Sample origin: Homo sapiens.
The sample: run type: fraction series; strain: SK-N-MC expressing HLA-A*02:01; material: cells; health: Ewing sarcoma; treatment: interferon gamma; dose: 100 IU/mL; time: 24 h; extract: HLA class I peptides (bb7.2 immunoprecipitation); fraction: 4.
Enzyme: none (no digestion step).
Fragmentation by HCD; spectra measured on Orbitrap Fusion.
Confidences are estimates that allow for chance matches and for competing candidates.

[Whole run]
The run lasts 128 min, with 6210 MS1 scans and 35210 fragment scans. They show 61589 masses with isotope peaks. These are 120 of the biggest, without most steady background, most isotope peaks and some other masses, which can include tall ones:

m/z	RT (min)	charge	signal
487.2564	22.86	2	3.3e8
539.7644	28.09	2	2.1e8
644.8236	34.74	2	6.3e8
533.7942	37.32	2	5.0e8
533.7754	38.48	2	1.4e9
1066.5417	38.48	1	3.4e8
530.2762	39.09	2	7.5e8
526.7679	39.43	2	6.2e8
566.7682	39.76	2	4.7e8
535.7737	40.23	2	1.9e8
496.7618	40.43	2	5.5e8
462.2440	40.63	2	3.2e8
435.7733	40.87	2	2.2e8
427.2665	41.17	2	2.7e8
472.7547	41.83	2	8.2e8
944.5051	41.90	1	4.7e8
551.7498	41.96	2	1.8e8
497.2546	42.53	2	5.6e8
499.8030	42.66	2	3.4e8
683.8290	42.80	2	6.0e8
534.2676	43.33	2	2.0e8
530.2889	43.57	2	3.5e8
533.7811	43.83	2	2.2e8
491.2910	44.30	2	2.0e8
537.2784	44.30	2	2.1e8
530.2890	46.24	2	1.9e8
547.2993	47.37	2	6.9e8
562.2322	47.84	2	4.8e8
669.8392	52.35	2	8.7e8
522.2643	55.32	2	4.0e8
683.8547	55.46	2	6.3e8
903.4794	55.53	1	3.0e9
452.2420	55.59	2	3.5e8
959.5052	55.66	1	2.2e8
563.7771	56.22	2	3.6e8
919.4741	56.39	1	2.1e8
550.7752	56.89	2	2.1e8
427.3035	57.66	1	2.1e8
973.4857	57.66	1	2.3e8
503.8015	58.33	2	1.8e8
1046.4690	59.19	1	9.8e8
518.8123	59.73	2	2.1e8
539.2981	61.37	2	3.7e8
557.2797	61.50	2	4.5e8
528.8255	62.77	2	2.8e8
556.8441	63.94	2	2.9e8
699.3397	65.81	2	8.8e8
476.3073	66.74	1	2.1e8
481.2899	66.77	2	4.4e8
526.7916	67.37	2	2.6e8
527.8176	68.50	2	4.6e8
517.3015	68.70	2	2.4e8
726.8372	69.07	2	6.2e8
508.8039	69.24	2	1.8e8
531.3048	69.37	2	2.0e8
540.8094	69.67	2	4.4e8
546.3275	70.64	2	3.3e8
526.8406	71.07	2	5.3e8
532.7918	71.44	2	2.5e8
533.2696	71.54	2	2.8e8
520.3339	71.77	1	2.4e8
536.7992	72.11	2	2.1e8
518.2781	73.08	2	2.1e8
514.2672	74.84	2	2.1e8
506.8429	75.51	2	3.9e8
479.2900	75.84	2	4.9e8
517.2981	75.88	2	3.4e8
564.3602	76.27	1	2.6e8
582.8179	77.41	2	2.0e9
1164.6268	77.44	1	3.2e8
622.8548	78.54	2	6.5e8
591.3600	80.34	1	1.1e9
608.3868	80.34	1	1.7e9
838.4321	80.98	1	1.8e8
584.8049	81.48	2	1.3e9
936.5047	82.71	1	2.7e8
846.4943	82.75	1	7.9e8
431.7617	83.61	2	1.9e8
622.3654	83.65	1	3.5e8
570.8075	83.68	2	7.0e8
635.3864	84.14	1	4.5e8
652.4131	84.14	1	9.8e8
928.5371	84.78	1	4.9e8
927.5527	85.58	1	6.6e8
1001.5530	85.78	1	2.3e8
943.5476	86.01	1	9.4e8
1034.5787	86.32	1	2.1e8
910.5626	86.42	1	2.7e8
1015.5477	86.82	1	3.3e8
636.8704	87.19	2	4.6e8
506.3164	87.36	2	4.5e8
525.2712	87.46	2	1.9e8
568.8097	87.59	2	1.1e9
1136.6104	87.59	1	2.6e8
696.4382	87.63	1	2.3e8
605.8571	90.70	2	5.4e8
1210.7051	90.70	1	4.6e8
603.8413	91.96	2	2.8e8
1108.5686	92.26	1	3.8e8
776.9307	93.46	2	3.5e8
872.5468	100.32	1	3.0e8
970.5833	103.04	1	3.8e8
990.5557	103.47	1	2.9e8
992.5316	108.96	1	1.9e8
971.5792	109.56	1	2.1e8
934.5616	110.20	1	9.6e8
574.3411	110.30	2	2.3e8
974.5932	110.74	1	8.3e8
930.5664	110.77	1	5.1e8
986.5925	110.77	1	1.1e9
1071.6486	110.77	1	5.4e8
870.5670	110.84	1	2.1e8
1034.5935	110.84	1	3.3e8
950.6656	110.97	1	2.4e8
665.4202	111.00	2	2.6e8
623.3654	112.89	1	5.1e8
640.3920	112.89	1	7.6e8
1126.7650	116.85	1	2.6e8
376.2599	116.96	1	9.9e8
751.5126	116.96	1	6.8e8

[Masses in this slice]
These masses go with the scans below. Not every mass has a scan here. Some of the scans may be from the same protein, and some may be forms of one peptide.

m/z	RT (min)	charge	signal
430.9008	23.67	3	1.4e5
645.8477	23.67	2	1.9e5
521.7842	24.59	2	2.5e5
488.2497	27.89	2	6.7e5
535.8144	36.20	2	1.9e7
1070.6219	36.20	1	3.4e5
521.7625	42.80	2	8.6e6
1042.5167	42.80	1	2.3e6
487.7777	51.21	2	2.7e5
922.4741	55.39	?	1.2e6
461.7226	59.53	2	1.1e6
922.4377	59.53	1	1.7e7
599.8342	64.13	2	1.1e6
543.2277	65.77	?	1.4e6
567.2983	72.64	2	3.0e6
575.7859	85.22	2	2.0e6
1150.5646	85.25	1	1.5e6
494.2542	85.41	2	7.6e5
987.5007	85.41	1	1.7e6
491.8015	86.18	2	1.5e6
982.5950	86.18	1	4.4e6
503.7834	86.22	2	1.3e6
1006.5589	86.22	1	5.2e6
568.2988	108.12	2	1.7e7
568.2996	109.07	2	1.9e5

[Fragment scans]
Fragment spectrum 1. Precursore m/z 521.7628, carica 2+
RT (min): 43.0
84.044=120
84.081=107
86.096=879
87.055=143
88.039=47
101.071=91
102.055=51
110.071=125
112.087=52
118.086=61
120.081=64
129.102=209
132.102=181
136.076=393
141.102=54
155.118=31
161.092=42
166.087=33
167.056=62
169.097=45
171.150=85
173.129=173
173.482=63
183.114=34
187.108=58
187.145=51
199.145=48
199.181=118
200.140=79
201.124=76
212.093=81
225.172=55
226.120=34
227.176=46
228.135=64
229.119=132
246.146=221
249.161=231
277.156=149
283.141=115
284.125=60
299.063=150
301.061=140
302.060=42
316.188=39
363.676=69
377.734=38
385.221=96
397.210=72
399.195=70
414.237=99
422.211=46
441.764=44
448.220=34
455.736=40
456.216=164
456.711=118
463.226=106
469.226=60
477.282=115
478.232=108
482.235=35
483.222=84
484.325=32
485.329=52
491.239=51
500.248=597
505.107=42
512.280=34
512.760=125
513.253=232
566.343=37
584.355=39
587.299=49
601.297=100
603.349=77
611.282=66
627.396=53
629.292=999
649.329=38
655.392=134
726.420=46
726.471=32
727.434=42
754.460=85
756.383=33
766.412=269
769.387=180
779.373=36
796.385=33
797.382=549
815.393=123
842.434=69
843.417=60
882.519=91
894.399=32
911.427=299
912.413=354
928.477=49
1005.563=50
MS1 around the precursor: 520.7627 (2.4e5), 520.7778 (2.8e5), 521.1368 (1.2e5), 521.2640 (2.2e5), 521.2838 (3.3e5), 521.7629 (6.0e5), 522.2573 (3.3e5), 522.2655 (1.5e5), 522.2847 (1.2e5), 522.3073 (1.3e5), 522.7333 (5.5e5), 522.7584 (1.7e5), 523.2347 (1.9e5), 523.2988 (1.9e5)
Peak labels: y1 132.10; y2 246.15; y4 414.24; b3 385.22; b4 500.25; b5 629.29; b6++ 363.68; b7 797.38; b7++ 399.20; b8 911.43; b8++ 456.22; y2-H2O 228.14; y2-NH3 229.12; y4-NH3 397.21; b4-H2O 482.24; b4-NH3 483.22; b5-H2O 611.28; b7-H2O 779.37; b8-NH3 894.40; a5 601.30; a7 769.39; precursor-H2O++ 512.76; precursor-NH3++ 513.25; internal PA-CO 141.10; internal PA 169.10; internal PAN 283.14; Imm-E-H2O 84.04; Imm-L/I 86.10; Imm-N 87.06; Imm-D 88.04; Imm-E 102.06; Imm-R-NH3 112.09
Top candidate: RIDDEPANL
P(correct): 0.99
Protein: GTP-binding protein Rit1 (RIT1, Q92963)

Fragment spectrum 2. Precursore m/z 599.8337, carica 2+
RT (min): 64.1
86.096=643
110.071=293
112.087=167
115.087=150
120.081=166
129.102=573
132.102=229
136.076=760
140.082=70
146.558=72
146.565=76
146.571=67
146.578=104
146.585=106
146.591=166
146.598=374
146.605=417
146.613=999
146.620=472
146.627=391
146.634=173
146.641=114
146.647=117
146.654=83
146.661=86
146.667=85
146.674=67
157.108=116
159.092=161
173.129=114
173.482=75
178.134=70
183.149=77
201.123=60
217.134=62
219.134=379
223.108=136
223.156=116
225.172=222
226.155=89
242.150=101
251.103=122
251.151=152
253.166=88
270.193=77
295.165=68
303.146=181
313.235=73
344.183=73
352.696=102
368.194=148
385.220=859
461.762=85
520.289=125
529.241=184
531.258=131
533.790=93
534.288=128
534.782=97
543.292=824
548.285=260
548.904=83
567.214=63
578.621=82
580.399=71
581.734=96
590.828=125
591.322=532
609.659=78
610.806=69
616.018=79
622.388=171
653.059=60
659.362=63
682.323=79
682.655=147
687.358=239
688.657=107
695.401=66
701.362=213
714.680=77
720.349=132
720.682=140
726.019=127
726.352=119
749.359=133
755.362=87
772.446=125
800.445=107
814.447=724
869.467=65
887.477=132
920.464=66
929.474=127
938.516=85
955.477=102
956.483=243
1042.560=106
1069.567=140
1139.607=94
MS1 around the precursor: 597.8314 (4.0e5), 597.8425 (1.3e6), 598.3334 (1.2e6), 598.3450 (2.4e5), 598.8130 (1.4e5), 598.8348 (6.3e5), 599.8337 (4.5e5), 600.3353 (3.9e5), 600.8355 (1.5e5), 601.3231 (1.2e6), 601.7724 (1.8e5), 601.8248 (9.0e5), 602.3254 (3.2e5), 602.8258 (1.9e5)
Peak labels: y1 132.10; y2 295.17; y6 814.45; y7 929.47; y8 1042.56; b2 270.19; b3 385.22; b4 548.29; b5++ 352.70; b8++ 534.29; b2-NH3 253.17; b3-NH3 368.19; b4-NH3 531.26; b5-NH3 687.36; b5-NH3++ 344.18; b6-NH3 800.45; b7-NH3 887.48; a4 520.29; precursor-H2O++ 590.83; precursor-NH3++ 591.32; Imm-L/I 86.10; Imm-R-NH3 112.09; Imm-Y 136.08
Top candidate: RLDYRISYL
P(correct): 0.99
Protein: Inositol 1,4,5-trisphosphate-gated calcium channel ITPR3 (ITPR3, Q14573)

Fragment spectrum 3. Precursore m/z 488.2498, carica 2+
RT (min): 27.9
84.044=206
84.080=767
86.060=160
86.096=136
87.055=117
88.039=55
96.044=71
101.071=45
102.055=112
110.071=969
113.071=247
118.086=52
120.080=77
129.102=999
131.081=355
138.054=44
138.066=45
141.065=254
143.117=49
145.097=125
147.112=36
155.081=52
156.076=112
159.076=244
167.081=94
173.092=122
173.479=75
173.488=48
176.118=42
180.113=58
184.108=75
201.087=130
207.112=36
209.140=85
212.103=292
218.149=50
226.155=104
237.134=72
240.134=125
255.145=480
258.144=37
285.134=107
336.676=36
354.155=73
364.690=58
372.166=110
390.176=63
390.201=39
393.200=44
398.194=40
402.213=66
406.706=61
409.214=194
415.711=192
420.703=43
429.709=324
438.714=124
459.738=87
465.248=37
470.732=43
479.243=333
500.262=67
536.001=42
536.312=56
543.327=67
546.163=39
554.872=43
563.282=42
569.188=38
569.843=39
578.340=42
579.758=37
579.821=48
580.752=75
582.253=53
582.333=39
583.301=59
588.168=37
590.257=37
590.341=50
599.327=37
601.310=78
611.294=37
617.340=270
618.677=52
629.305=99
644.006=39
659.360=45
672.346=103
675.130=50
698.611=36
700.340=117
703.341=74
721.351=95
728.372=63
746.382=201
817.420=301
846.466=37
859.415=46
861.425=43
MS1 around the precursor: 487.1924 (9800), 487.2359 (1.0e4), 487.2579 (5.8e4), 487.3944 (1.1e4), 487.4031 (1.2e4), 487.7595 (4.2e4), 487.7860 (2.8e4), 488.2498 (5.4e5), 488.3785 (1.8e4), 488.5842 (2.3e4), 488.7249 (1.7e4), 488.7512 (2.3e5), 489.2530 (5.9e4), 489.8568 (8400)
Peak labels: y1 118.09; y2 255.15; y3 402.21; y5 617.34; y6 746.38; y7 817.42; y7++ 409.21; y8++ 459.74; b2 159.08; b7 721.35; b8++ 429.71; y2-H2O 237.13; y5-H2O 599.33; y6-H2O 728.37; y6-H2O++ 364.69; b2-H2O 141.07; b3-H2O 212.10; b7-H2O 703.34; b8-H2O++ 420.70; a2 131.08; precursor-H2O++ 479.24; internal TA-CO 145.10; internal TA-H2O 155.08; internal TA 173.09; internal AE 201.09; internal EK-H2O 240.13; internal EK 258.14; internal FH 285.13; internal SFH-H2O 354.16; internal SFH 372.17; internal KSFH 500.26; Imm-E-H2O 84.04; Imm-K-NH3 84.08; Imm-E 102.06; Imm-H 110.07; Imm-F 120.08
Top candidate: GTAEKSFHV
P(correct): 0.99
Protein: Hemicentin-1 (HMCN1, Q96RW7)

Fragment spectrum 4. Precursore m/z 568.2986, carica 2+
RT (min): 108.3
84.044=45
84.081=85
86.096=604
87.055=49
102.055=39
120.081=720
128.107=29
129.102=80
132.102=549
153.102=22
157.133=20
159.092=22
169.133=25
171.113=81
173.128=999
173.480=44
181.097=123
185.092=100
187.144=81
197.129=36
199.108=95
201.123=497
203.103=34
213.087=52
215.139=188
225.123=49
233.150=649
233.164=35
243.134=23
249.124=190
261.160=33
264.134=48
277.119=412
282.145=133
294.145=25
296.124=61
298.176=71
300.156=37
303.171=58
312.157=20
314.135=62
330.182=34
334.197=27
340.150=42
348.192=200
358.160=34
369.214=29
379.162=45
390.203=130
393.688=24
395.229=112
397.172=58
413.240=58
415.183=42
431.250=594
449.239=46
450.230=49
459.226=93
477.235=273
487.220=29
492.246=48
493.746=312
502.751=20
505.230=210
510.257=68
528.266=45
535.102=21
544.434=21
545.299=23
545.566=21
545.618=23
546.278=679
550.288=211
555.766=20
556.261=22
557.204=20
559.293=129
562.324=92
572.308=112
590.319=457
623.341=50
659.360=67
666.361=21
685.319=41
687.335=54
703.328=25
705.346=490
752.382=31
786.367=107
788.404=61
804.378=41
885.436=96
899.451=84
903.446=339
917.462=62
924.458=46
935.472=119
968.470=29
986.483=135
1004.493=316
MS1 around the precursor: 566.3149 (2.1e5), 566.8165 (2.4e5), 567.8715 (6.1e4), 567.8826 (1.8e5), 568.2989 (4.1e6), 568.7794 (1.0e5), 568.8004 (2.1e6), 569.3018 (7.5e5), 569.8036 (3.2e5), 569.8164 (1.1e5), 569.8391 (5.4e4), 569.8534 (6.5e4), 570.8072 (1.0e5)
Peak labels: y1 132.10; y2 233.15; y3 334.20; y4 431.25; y5 546.28; y6 659.36; y7 788.40; y8 935.47; b2 201.12; b3 348.19; b4 477.24; b5 590.32; b6 705.35; b8 903.45; b9 1004.49; y2-H2O 215.14; y4-H2O 413.24; y5-H2O 528.27; y8-H2O 917.46; b3-H2O 330.18; b4-H2O 459.23; b5-H2O 572.31; b6-H2O 687.34; b8-H2O 885.44; b9-H2O 986.48; a2 173.13; a4 449.24; a5 562.32; precursor-H2O++ 559.29; internal PT-CO 171.11; internal PT-H2O 181.10; internal DP-CO 185.09; internal PT 199.11; internal TT 203.10; internal DP 213.09; internal EL-H2O 225.12; internal LF-CO 233.16; internal EL 243.13; internal FE-CO 249.12; internal LF 261.16; internal FE 277.12; internal PTT-H2O 282.15; internal DPT-H2O 296.12; internal PTT 300.16; internal DPT 314.14; internal ELD-H2O 340.15; internal ELD 358.16; internal LFE 390.20; internal DPTT 415.18; internal FELD 505.23; Imm-E-H2O 84.04; Imm-L/I 86.10; Imm-E 102.06; Imm-F 120.08
Top candidate: SLFELDPTTL
P(correct): 0.60
Alternative assignments: SIFELDPTTL 0.40
Mass alone cannot separate the I and L versions.
Protein: Inositol 1,4,5-trisphosphate-gated calcium channel ITPR3 (ITPR3, Q14573) (or a close relative)

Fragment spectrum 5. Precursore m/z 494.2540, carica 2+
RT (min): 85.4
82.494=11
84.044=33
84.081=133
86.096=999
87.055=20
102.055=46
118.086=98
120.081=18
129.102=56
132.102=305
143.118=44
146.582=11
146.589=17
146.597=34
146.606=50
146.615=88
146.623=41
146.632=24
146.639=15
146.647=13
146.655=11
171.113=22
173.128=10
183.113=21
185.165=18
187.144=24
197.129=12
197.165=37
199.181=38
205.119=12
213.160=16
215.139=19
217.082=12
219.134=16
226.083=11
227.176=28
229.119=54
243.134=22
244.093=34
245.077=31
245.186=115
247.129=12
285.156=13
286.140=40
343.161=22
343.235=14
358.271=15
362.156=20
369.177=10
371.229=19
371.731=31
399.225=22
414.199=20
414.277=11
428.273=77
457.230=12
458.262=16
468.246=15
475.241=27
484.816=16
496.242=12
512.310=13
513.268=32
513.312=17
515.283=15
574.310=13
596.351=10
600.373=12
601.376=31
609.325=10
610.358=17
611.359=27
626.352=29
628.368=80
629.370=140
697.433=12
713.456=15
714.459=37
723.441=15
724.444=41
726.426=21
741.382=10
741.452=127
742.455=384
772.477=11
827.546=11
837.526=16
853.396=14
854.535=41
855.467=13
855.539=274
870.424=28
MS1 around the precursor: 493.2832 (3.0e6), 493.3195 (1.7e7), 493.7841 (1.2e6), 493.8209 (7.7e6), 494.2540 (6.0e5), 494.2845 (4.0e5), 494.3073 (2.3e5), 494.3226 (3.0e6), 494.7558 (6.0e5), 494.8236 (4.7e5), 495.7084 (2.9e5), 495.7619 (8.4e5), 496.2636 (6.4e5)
Peak labels: y1 118.09; y2 247.13; y3 362.16; y4 475.24; y5 574.31; b2 171.11; b3 285.16; b4 414.20; b5 513.27; b6 626.35; b7 741.38; b8 870.42; y2-H2O 229.12; y4-H2O 457.23; b5-NH3 496.24; b6-NH3 609.33; b8-NH3 853.40; a2 143.12; internal NEV 343.16; Imm-E-H2O 84.04; Imm-L/I 86.10; Imm-N 87.06; Imm-E 102.06
Top candidate: GLNEVLDEV
P(correct): 0.98
Protein: WD repeat-containing protein 7 (WDR7, Q9Y4E6)

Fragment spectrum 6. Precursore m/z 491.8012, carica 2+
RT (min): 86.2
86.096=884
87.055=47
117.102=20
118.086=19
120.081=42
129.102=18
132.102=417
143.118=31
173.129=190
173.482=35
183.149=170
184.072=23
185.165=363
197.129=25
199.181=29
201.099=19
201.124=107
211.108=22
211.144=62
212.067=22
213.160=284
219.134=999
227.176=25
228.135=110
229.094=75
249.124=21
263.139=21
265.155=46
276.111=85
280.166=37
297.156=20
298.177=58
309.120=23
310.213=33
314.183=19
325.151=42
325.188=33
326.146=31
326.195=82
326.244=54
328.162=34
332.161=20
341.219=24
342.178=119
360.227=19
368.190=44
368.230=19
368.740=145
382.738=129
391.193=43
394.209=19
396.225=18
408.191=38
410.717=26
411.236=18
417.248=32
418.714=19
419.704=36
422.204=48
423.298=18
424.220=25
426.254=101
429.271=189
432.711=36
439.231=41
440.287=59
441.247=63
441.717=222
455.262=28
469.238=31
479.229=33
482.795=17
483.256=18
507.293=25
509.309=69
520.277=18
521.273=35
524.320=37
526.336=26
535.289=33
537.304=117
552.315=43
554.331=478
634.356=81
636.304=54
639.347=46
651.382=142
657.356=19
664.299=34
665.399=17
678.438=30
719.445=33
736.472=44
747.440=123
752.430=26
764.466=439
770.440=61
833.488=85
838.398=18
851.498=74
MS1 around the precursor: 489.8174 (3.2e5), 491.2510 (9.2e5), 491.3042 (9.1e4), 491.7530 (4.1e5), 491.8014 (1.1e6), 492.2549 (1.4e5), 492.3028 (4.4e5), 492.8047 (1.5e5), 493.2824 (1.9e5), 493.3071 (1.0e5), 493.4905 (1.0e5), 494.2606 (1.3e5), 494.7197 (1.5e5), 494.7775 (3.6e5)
Peak labels: y1 132.10; y2 219.13; y4 429.27; y6 657.36; y7 770.44; b2 213.16; b3 326.24; b4 440.29; b5 554.33; b6 651.38; b7 764.47; b8 851.50; y2-H2O 201.12; y6-H2O 639.35; y7-H2O 752.43; b5-NH3 537.30; b6-NH3 634.36; b7-NH3 747.44; b8-H2O 833.49; a2 185.17; a5 526.34; a7 736.47; precursor-H2O++ 482.80; internal PI-CO 183.15; internal II-CO 199.18; internal NN-CO 201.10; internal PI 211.14; internal II 227.18; internal IN 228.14; internal NN 229.09; internal PIS-H2O 280.17; internal PIS 298.18; internal NPI 325.19; internal NNP 326.15; internal IIN 341.22; internal INN 342.18; internal INNP 439.23; internal IINN 455.26; Imm-L/I 86.10; Imm-N 87.06
Top candidate: VIINNPISL
P(correct): 0.99
Protein: Hemicentin-1 (HMCN1, Q96RW7)

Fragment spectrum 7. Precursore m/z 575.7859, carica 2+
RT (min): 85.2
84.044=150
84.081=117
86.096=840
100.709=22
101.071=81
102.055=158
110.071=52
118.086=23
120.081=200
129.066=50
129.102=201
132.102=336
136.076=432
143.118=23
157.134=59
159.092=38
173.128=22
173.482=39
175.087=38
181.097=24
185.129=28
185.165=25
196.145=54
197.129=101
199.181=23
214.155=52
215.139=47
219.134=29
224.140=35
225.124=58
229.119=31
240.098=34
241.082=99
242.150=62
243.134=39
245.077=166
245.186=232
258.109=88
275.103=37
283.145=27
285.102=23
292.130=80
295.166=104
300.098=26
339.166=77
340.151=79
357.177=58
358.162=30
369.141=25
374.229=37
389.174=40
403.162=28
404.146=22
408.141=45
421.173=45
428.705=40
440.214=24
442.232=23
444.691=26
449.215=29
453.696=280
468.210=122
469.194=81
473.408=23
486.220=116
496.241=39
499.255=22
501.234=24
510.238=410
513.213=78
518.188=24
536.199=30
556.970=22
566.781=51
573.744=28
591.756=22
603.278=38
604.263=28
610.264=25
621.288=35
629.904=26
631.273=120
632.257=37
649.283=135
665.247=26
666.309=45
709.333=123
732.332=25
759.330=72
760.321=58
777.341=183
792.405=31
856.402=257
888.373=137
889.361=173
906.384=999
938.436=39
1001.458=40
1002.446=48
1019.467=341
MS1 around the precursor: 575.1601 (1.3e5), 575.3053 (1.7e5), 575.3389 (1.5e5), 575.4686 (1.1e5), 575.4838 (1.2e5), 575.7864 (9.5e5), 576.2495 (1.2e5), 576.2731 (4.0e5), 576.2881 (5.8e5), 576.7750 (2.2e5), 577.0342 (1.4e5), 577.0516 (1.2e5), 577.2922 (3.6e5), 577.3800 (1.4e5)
Peak labels: y1 132.10; y2 245.19; y3 374.23; b2 242.15; b3 357.18; b4 486.22; b5 649.28; b6 777.34; b7 906.38; b8 1019.47; b2-H2O 224.14; b2-NH3 225.12; b3-H2O 339.17; b3-NH3 340.15; b4-H2O 468.21; b4-NH3 469.19; b5-H2O 631.27; b5-NH3 632.26; b6-H2O 759.33; b6-NH3 760.32; b7-H2O 888.37; b7-NH3 889.36; b8-H2O 1001.46; b8-NH3 1002.45; a1 101.07; a2 214.16; a5 621.29; precursor-H2O++ 566.78; internal EL-CO 215.14; internal LD 229.12; internal QE-H2O 240.10; internal EL 243.13; internal DE 245.08; internal QE 258.11; internal YQ 292.13; internal LDE 358.16; internal EYQ-H2O 403.16; internal DEY 408.14; internal EYQ 421.17; internal DEYQ 536.20; Imm-E-H2O 84.04; Imm-L/I 86.10; Imm-E 102.06; Imm-Y 136.08
Top candidate: QLDEYQELL
P(correct): 0.99
Protein: Prelamin-A/C (LMNA, P02545)

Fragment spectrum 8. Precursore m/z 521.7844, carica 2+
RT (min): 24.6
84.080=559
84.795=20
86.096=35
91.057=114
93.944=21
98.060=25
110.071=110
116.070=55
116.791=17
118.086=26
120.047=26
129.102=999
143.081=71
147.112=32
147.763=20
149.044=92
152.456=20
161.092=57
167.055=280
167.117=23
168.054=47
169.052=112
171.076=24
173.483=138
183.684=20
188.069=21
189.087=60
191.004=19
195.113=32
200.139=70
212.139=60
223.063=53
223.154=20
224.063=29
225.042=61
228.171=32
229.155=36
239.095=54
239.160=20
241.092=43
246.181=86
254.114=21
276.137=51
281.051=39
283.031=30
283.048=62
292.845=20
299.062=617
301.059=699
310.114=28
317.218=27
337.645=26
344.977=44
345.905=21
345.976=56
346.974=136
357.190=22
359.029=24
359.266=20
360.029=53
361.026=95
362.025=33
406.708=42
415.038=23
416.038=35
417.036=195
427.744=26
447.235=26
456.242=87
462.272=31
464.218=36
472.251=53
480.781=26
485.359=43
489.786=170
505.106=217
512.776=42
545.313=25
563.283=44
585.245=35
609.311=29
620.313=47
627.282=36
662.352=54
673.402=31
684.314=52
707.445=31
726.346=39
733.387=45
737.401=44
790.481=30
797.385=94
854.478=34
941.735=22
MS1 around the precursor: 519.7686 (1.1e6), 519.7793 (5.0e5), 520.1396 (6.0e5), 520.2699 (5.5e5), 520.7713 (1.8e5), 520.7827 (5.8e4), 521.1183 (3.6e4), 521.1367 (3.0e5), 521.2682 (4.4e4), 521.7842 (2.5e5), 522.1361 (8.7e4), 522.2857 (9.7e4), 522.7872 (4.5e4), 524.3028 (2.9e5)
Peak labels: y1 118.09; y2 246.18; y3 317.22; y6 707.45; y7 854.48; y7++ 427.74; b2 189.09; b4 464.22; b5 627.28; b6 726.35; b7 797.39; y2-H2O 228.17; y2-NH3 229.16; y7-CH4SO 790.48; b2-H2O 171.08; b5-CH4SO 563.28; b6-CH4SO 662.35; b7-CH4SO 733.39; a2 161.09; precursor-CH4SO++ 489.79; precursor-H2O++ 512.78; Imm-K-NH3 84.08
Top candidate: STM[Oxidation]KYVAKV
P(correct): 0.90
Protein: Adhesion G-protein coupled receptor F3 (ADGRF3, Q8IZF5)

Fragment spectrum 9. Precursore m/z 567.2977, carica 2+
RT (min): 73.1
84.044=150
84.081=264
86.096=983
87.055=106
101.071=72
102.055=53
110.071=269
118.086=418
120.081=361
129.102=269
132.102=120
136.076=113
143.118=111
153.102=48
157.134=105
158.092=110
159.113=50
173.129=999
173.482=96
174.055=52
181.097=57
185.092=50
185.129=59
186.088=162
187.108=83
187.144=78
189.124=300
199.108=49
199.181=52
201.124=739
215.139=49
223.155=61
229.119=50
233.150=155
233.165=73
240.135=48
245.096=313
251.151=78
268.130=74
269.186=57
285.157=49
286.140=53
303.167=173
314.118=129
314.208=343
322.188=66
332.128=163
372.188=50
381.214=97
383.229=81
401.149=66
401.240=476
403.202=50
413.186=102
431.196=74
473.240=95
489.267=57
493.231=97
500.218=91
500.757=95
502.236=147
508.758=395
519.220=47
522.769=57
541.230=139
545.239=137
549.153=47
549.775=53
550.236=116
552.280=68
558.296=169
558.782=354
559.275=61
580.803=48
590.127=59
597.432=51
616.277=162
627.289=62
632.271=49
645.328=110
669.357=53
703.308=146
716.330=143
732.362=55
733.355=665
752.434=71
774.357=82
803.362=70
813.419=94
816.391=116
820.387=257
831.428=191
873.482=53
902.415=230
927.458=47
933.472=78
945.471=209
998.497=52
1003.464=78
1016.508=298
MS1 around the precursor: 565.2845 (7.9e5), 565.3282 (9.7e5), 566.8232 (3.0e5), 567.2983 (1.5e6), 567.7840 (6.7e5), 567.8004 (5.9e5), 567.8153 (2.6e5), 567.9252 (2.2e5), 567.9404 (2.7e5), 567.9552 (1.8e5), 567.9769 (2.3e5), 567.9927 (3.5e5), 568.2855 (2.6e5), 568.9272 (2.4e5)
Peak labels: y1 118.09; y2 189.12; y3 303.17; y5 489.27; y7 733.36; y8 820.39; y9 933.47; b2 201.12; b3 314.21; b4 401.24; b6 645.33; b7 732.36; b8 831.43; b9 945.47; b10 1016.51; y3-H2O 285.16; y3-NH3 286.14; y7-CH4SO 669.36; y7-NH3 716.33; y8-NH3 803.36; b4-H2O 383.23; b8-H2O 813.42; b9-H2O 927.46; b10-H2O 998.50; a2 173.13; precursor-H2O++ 558.30; precursor-NH3++ 558.78; internal NA-CO 158.09; internal SV-CO 159.11; internal SP 185.09; internal NA 186.09; internal SV 187.11; internal PM[Oxidation] 245.10; internal SPM[Oxidation]-H2O 314.12; internal SPM[Oxidation] 332.13; internal SVNA 372.19; internal PM[Oxidation]SV 431.20; internal PM[Oxidation]SVN 545.24; internal PM[Oxidation]SVNA 616.28; Imm-L/I 86.10; Imm-N 87.06
Top candidate: SLLSPM[Oxidation]SVNAV
P(correct): 0.99
Protein: T-complex protein 1 subunit delta (CCT4, P50991)

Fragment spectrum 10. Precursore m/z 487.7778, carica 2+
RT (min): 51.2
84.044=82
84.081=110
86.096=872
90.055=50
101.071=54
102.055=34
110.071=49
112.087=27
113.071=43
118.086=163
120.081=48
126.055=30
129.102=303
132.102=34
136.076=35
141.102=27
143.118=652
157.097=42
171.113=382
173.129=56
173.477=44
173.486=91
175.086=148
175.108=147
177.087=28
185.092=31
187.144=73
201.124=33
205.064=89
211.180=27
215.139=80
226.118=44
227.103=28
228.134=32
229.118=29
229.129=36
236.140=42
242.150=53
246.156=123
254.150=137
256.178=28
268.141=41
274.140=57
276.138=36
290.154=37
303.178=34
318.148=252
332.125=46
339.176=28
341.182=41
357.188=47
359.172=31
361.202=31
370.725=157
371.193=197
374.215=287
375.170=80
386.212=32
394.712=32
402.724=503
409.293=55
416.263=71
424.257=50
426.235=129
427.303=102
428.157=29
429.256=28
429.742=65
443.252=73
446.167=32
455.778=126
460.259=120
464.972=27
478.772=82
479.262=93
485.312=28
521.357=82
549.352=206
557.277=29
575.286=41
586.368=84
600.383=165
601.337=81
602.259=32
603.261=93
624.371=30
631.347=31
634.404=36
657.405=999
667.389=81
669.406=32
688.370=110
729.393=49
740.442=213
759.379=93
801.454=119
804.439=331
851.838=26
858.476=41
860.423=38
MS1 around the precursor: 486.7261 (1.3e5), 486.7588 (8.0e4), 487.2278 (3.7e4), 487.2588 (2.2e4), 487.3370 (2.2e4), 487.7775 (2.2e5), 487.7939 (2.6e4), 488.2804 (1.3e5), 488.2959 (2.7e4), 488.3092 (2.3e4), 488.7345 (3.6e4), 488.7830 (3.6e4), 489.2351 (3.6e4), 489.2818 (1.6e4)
Peak labels: y1 90.06; y2 246.16; y3 374.22; y5 600.38; y6 657.41; y7 804.44; y7++ 402.72; b2 171.11; b3 318.15; b4 375.17; b6 601.34; b7 729.39; b8++ 443.25; y2-NH3 229.13; y3-NH3 357.19; y7-CH4SO 740.44; y7-CH4SO++ 370.73; b3-CH4SO 254.15; b5-CH4SO 424.26; a2 143.12; a3 290.15; precursor-CH4SO++ 455.78; precursor-H2O++ 478.77; precursor-NH3++ 479.26; internal M[Oxidation]G 205.06; internal IQ 242.15; Imm-Q-NH3 84.04; Imm-L/I 86.10; Imm-Q 101.07; Imm-R-NH3 112.09
Top candidate: GLM[Oxidation]GIIQRA
P(correct): 0.95
Protein: Glycerol-3-phosphate acyltransferase 3 (GPAT3, Q53EU6)

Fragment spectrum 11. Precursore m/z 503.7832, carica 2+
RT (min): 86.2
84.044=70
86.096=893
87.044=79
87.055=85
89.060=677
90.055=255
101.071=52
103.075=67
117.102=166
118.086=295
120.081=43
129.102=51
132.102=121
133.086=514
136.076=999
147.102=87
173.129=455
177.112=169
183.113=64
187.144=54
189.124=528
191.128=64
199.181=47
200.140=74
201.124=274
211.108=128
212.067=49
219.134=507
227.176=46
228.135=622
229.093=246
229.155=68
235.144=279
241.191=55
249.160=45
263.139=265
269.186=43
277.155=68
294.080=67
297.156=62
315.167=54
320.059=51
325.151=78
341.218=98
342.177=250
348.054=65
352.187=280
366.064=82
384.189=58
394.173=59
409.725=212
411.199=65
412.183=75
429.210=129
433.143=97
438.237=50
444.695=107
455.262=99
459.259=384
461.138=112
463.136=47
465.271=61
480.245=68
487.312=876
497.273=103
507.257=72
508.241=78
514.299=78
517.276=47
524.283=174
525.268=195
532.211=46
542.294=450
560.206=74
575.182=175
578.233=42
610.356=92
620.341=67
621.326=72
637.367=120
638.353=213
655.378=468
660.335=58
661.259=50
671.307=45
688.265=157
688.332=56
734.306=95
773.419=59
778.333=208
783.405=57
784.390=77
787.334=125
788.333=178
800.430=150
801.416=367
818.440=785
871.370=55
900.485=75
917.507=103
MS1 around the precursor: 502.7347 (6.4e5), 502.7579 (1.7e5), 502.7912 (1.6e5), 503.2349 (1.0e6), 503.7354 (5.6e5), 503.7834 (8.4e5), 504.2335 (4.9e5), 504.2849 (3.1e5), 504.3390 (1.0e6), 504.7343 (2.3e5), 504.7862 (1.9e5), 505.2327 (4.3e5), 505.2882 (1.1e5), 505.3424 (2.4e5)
Peak labels: y1 90.06; y2 189.12; y3 352.19; y4 465.27; b2 201.12; b3 315.17; b4 429.21; b5 542.29; b6 655.38; b7 818.44; b8 917.51; b2-H2O 183.11; b3-H2O 297.16; b4-H2O 411.20; b4-NH3 412.18; b5-H2O 524.28; b5-NH3 525.27; b6-H2O 637.37; b6-NH3 638.35; b7-H2O 800.43; b7-NH3 801.42; b8-NH3 900.49; a2 173.13; a5 514.30; internal LI-CO 199.18; internal LN-CO 200.14; internal LI 227.18; internal LN 228.14; internal NN 229.09; internal YV-CO 235.14; internal IY-CO 249.16; internal YV 263.14; internal IY 277.16; internal NLI 341.22; internal LNN 342.18; internal LNNL 455.26; Imm-L/I 86.10; Imm-N 87.06; Imm-Y 136.08
Top candidate: SLNNLIYVA
P(correct): 0.99
Protein: Kelch-like protein 24 (KLHL24, Q6TFL4)

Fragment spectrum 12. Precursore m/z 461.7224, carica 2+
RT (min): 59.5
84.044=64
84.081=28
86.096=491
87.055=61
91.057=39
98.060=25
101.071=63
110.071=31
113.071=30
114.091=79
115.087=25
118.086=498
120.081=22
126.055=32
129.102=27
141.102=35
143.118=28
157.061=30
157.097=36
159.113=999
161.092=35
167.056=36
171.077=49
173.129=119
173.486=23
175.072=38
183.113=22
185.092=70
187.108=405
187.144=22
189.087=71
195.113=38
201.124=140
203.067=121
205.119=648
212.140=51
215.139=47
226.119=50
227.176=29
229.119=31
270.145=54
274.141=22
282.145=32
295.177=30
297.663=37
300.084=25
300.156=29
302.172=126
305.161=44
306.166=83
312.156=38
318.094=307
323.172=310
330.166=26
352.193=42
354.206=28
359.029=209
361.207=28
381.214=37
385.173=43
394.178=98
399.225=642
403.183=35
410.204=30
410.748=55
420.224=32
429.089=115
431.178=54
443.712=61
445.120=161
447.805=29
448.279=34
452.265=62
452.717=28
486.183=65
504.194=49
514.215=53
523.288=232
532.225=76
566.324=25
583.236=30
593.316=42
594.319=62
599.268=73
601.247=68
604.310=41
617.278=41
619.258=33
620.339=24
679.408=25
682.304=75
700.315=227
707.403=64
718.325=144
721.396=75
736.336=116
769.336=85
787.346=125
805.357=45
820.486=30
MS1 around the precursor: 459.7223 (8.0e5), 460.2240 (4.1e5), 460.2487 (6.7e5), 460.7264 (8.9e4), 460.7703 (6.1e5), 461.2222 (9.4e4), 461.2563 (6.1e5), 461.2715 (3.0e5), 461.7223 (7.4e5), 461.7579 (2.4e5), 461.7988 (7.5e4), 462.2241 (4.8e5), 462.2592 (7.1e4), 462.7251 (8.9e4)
Peak labels: y1 118.09; y2 205.12; y3 306.17; y7 736.34; b2 187.11; b3 274.14; b5 504.19; b6 617.28; b7 718.33; b8 805.36; b5-H2O 486.18; b6-H2O 599.27; b7-H2O 700.32; b8-H2O 787.35; a2 159.11; precursor-H2O++ 452.72; internal TS-CO 161.09; internal TS-H2O 171.08; internal SD-CO 175.07; internal LT-CO 187.14; internal TS 189.09; internal SD 203.07; internal LT 215.14; internal DL 229.12; internal SDD-H2O 300.08; internal DLT-H2O 312.16; internal SDD 318.09; internal DLT 330.17; internal SDDL 431.18; Imm-L/I 86.10
Top candidate: SVSDDLTSV
P(correct): 0.99
Protein: E3 ubiquitin-protein ligase TRIM35 (TRIM35, Q9UPQ4)
Apparently also in the isolation window: ISPPQPPSV [z=2] - b2 201.12; y3 302.17; y4 399.23; b5 523.29; b6 620.34

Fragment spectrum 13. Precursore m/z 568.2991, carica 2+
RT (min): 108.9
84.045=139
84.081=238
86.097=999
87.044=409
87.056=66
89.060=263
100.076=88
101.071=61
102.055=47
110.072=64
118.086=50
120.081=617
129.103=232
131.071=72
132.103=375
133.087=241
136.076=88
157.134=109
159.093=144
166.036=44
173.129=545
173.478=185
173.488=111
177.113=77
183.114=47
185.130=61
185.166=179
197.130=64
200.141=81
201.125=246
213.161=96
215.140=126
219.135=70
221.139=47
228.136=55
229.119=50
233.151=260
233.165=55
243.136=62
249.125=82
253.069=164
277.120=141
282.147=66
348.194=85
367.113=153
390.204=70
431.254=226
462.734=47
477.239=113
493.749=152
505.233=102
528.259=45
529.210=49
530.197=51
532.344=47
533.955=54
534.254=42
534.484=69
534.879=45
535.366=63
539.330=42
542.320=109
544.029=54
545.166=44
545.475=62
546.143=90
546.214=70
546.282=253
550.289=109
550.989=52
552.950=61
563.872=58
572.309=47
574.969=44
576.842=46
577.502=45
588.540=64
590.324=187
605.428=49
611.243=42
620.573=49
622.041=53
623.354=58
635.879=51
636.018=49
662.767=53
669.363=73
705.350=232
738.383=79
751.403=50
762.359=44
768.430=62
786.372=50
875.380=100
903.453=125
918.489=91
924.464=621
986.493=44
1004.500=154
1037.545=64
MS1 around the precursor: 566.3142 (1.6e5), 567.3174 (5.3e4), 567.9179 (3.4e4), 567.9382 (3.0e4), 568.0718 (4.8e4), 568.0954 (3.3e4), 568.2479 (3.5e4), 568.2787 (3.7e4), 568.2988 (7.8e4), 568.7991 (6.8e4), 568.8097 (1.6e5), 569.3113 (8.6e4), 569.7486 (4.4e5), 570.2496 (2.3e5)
Peak labels: y1 132.10; y2 233.15; y4 431.25; y5 546.28; b2 201.13; b3 348.19; b4 477.24; b5 590.32; b6 705.35; b8 903.45; b9 1004.50; y2-H2O 215.14; b2-H2O 183.11; b5-H2O 572.31; b9-H2O 986.49; a2 173.13; internal LFE 390.20; internal FELD 505.23; Imm-E-H2O 84.05; Imm-L/I 86.10; Imm-E 102.06; Imm-F 120.08
Top candidate: SLFELDPTTL
P(correct): 0.60
Alternative assignments: SIFELDPTTL 0.40
Mass alone cannot separate the I and L versions.
Protein: Inositol 1,4,5-trisphosphate-gated calcium channel ITPR3 (ITPR3, Q14573) (or a close relative)

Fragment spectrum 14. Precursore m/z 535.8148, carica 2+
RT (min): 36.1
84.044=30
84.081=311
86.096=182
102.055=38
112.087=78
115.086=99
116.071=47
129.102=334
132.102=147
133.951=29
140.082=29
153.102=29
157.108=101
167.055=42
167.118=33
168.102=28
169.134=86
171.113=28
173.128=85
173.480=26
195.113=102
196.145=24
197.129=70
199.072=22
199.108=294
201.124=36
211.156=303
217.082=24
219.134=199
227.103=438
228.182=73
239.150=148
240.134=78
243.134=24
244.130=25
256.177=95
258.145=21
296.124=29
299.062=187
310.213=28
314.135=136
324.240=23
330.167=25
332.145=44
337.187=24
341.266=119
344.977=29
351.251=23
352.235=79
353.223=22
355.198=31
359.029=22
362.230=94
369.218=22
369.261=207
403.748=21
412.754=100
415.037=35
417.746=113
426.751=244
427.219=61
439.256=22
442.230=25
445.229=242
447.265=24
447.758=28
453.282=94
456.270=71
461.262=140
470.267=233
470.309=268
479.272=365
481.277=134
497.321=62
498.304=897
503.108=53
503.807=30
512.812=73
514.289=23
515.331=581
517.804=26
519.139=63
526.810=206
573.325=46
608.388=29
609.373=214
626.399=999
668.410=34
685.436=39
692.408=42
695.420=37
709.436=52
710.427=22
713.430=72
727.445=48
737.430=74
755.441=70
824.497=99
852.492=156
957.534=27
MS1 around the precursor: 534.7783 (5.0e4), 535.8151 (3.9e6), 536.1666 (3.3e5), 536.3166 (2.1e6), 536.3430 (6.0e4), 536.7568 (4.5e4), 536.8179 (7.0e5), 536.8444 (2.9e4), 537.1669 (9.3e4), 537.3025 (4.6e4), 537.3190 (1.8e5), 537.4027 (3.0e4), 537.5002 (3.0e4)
Peak labels: y1 132.10; y2 219.13; y4 445.23; y5 573.33; b2 256.18; b3 369.26; b4 498.30; b5 626.40; b6++ 362.23; b7 852.49; b7++ 426.75; b8++ 470.27; y2-H2O 201.12; y3-H2O 330.17; y4-H2O 427.22; b2-NH3 239.15; b3-H2O 351.25; b3-NH3 352.24; b4-NH3 481.28; b5-H2O 608.39; b5-NH3 609.37; b6-H2O++ 353.22; b7-H2O++ 417.75; b8-H2O++ 461.26; a2 228.18; a3 341.27; a4 470.31; a7 824.50; precursor-H2O++ 526.81; internal ES-H2O 199.07; internal PE-CO 199.11; internal ES 217.08; internal PE 227.10; internal EK-H2O 240.13; internal LE 243.13; internal EK 258.15; internal PES-H2O 296.12; internal PES 314.14; internal EKP-H2O 337.19; internal EKP 355.20; internal KPES 442.23; Imm-E-H2O 84.04; Imm-K-NH3 84.08; Imm-L/I 86.10; Imm-E 102.06; Imm-R-NH3 112.09
Top candidate: RVLEKPESL
P(correct): 0.99
Protein: Tight junction-associated protein 1 (TJAP1, Q5JTD0)

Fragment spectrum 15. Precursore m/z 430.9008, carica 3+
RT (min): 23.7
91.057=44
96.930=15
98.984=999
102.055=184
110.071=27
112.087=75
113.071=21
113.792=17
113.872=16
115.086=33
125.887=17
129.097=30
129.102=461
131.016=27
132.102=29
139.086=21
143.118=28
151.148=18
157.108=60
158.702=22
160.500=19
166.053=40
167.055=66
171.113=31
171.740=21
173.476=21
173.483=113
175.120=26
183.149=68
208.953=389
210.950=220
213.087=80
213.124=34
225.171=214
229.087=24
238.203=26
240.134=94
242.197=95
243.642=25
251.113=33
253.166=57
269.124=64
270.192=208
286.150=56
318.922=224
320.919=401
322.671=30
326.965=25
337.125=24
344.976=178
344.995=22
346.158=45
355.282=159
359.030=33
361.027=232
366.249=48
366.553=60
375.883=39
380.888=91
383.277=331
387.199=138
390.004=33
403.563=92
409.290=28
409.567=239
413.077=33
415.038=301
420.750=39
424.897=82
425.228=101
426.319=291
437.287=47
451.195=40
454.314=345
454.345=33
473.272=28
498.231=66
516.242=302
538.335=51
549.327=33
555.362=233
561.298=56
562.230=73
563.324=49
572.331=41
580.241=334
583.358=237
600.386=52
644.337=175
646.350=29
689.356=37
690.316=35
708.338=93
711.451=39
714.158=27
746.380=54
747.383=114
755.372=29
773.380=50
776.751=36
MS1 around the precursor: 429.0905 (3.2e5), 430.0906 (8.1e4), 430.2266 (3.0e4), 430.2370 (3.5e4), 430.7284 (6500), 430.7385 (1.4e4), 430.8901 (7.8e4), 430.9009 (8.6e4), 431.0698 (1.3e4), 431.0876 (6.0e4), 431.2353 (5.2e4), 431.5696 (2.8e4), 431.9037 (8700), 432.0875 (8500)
Peak labels: y1 166.05; y3 451.20; y4 580.24; y5 708.34; b2 270.19; b3 383.28; b4 454.31; b5 583.36; b6 711.45; b7++ 420.75; b9++ 563.32; y3-CH4SO 387.20; y4-CH4SO 516.24; y4-H2O 562.23; y5-CH4SO 644.34; y5-NH3++ 346.16; y6-CH4SO 773.38; b2-NH3 253.17; b3-NH3 366.25; b4-NH3 437.29; a2 242.20; a3 355.28; a4 426.32; a5 555.36; precursor-CH4SO+++ 409.57; precursor-H2O+++ 424.90; precursor-NH3+++ 425.23; Imm-E 102.06; Imm-R-NH3 112.09
Top candidate: RLLAEKEREM[Oxidation]
P(correct): 0.99
Protein: Prelamin-A/C (LMNA, P02545)

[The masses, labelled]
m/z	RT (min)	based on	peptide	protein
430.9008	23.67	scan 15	RLLAEKEREM[Oxidation]	LMNA
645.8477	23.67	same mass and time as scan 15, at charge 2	RLLAEKEREM[Oxidation]	LMNA
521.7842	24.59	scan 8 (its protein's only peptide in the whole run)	STM[Oxidation]KYVAKV	ADGRF3 (rests on one peptide)
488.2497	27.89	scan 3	GTAEKSFHV	HMCN1
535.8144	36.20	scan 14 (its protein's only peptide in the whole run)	RVLEKPESL	TJAP1 (rests on one peptide)
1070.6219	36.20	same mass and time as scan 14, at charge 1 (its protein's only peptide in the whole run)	RVLEKPESL	TJAP1 (rests on one peptide)
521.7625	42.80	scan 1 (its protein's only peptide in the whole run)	RIDDEPANL	RIT1 (rests on one peptide)
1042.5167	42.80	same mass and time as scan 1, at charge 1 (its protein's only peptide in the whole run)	RIDDEPANL	RIT1 (rests on one peptide)
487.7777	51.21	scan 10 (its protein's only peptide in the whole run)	GLM[Oxidation]GIIQRA	GPAT3 (rests on one peptide)
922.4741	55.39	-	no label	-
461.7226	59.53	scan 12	SVSDDLTSV	TRIM35
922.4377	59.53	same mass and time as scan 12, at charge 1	SVSDDLTSV	TRIM35
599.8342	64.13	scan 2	RLDYRISYL	ITPR3
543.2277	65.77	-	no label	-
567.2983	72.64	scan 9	SLLSPM[Oxidation]SVNAV	CCT4
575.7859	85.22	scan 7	QLDEYQELL	LMNA
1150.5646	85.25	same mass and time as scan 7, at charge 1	QLDEYQELL	LMNA
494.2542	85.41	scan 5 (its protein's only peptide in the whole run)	GLNEVLDEV	WDR7 (rests on one peptide)
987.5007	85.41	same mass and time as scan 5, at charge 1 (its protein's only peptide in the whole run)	GLNEVLDEV	WDR7 (rests on one peptide)
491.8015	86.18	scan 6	VIINNPISL	HMCN1
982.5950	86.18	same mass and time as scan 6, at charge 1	VIINNPISL	HMCN1
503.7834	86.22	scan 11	SLNNLIYVA	KLHL24
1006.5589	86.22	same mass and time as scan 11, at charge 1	SLNNLIYVA	KLHL24
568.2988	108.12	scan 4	SLFELDPTTL (I or L uncertain)	ITPR3 (or a close relative)
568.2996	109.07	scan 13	SLFELDPTTL (I or L uncertain)	ITPR3 (or a close relative)

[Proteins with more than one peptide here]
- Scans 2, 4 and 13: 2 peptides of Inositol 1,4,5-trisphosphate-gated calcium channel ITPR3 (ITPR3, Q14573). These scans cover residues 365-374 and 982-990 of its 2671 residues. 1 of the peptides could also come from a close relative.
- Scans 3 and 6: 2 peptides of Hemicentin-1 (HMCN1, Q96RW7). These scans cover residues 1625-1633 and 2789-2797 of its 5635 residues.
- Scans 7 and 15: 2 peptides of Prelamin-A/C (LMNA, P02545). These scans cover residues 336-345 and 355-363 of its 664 residues.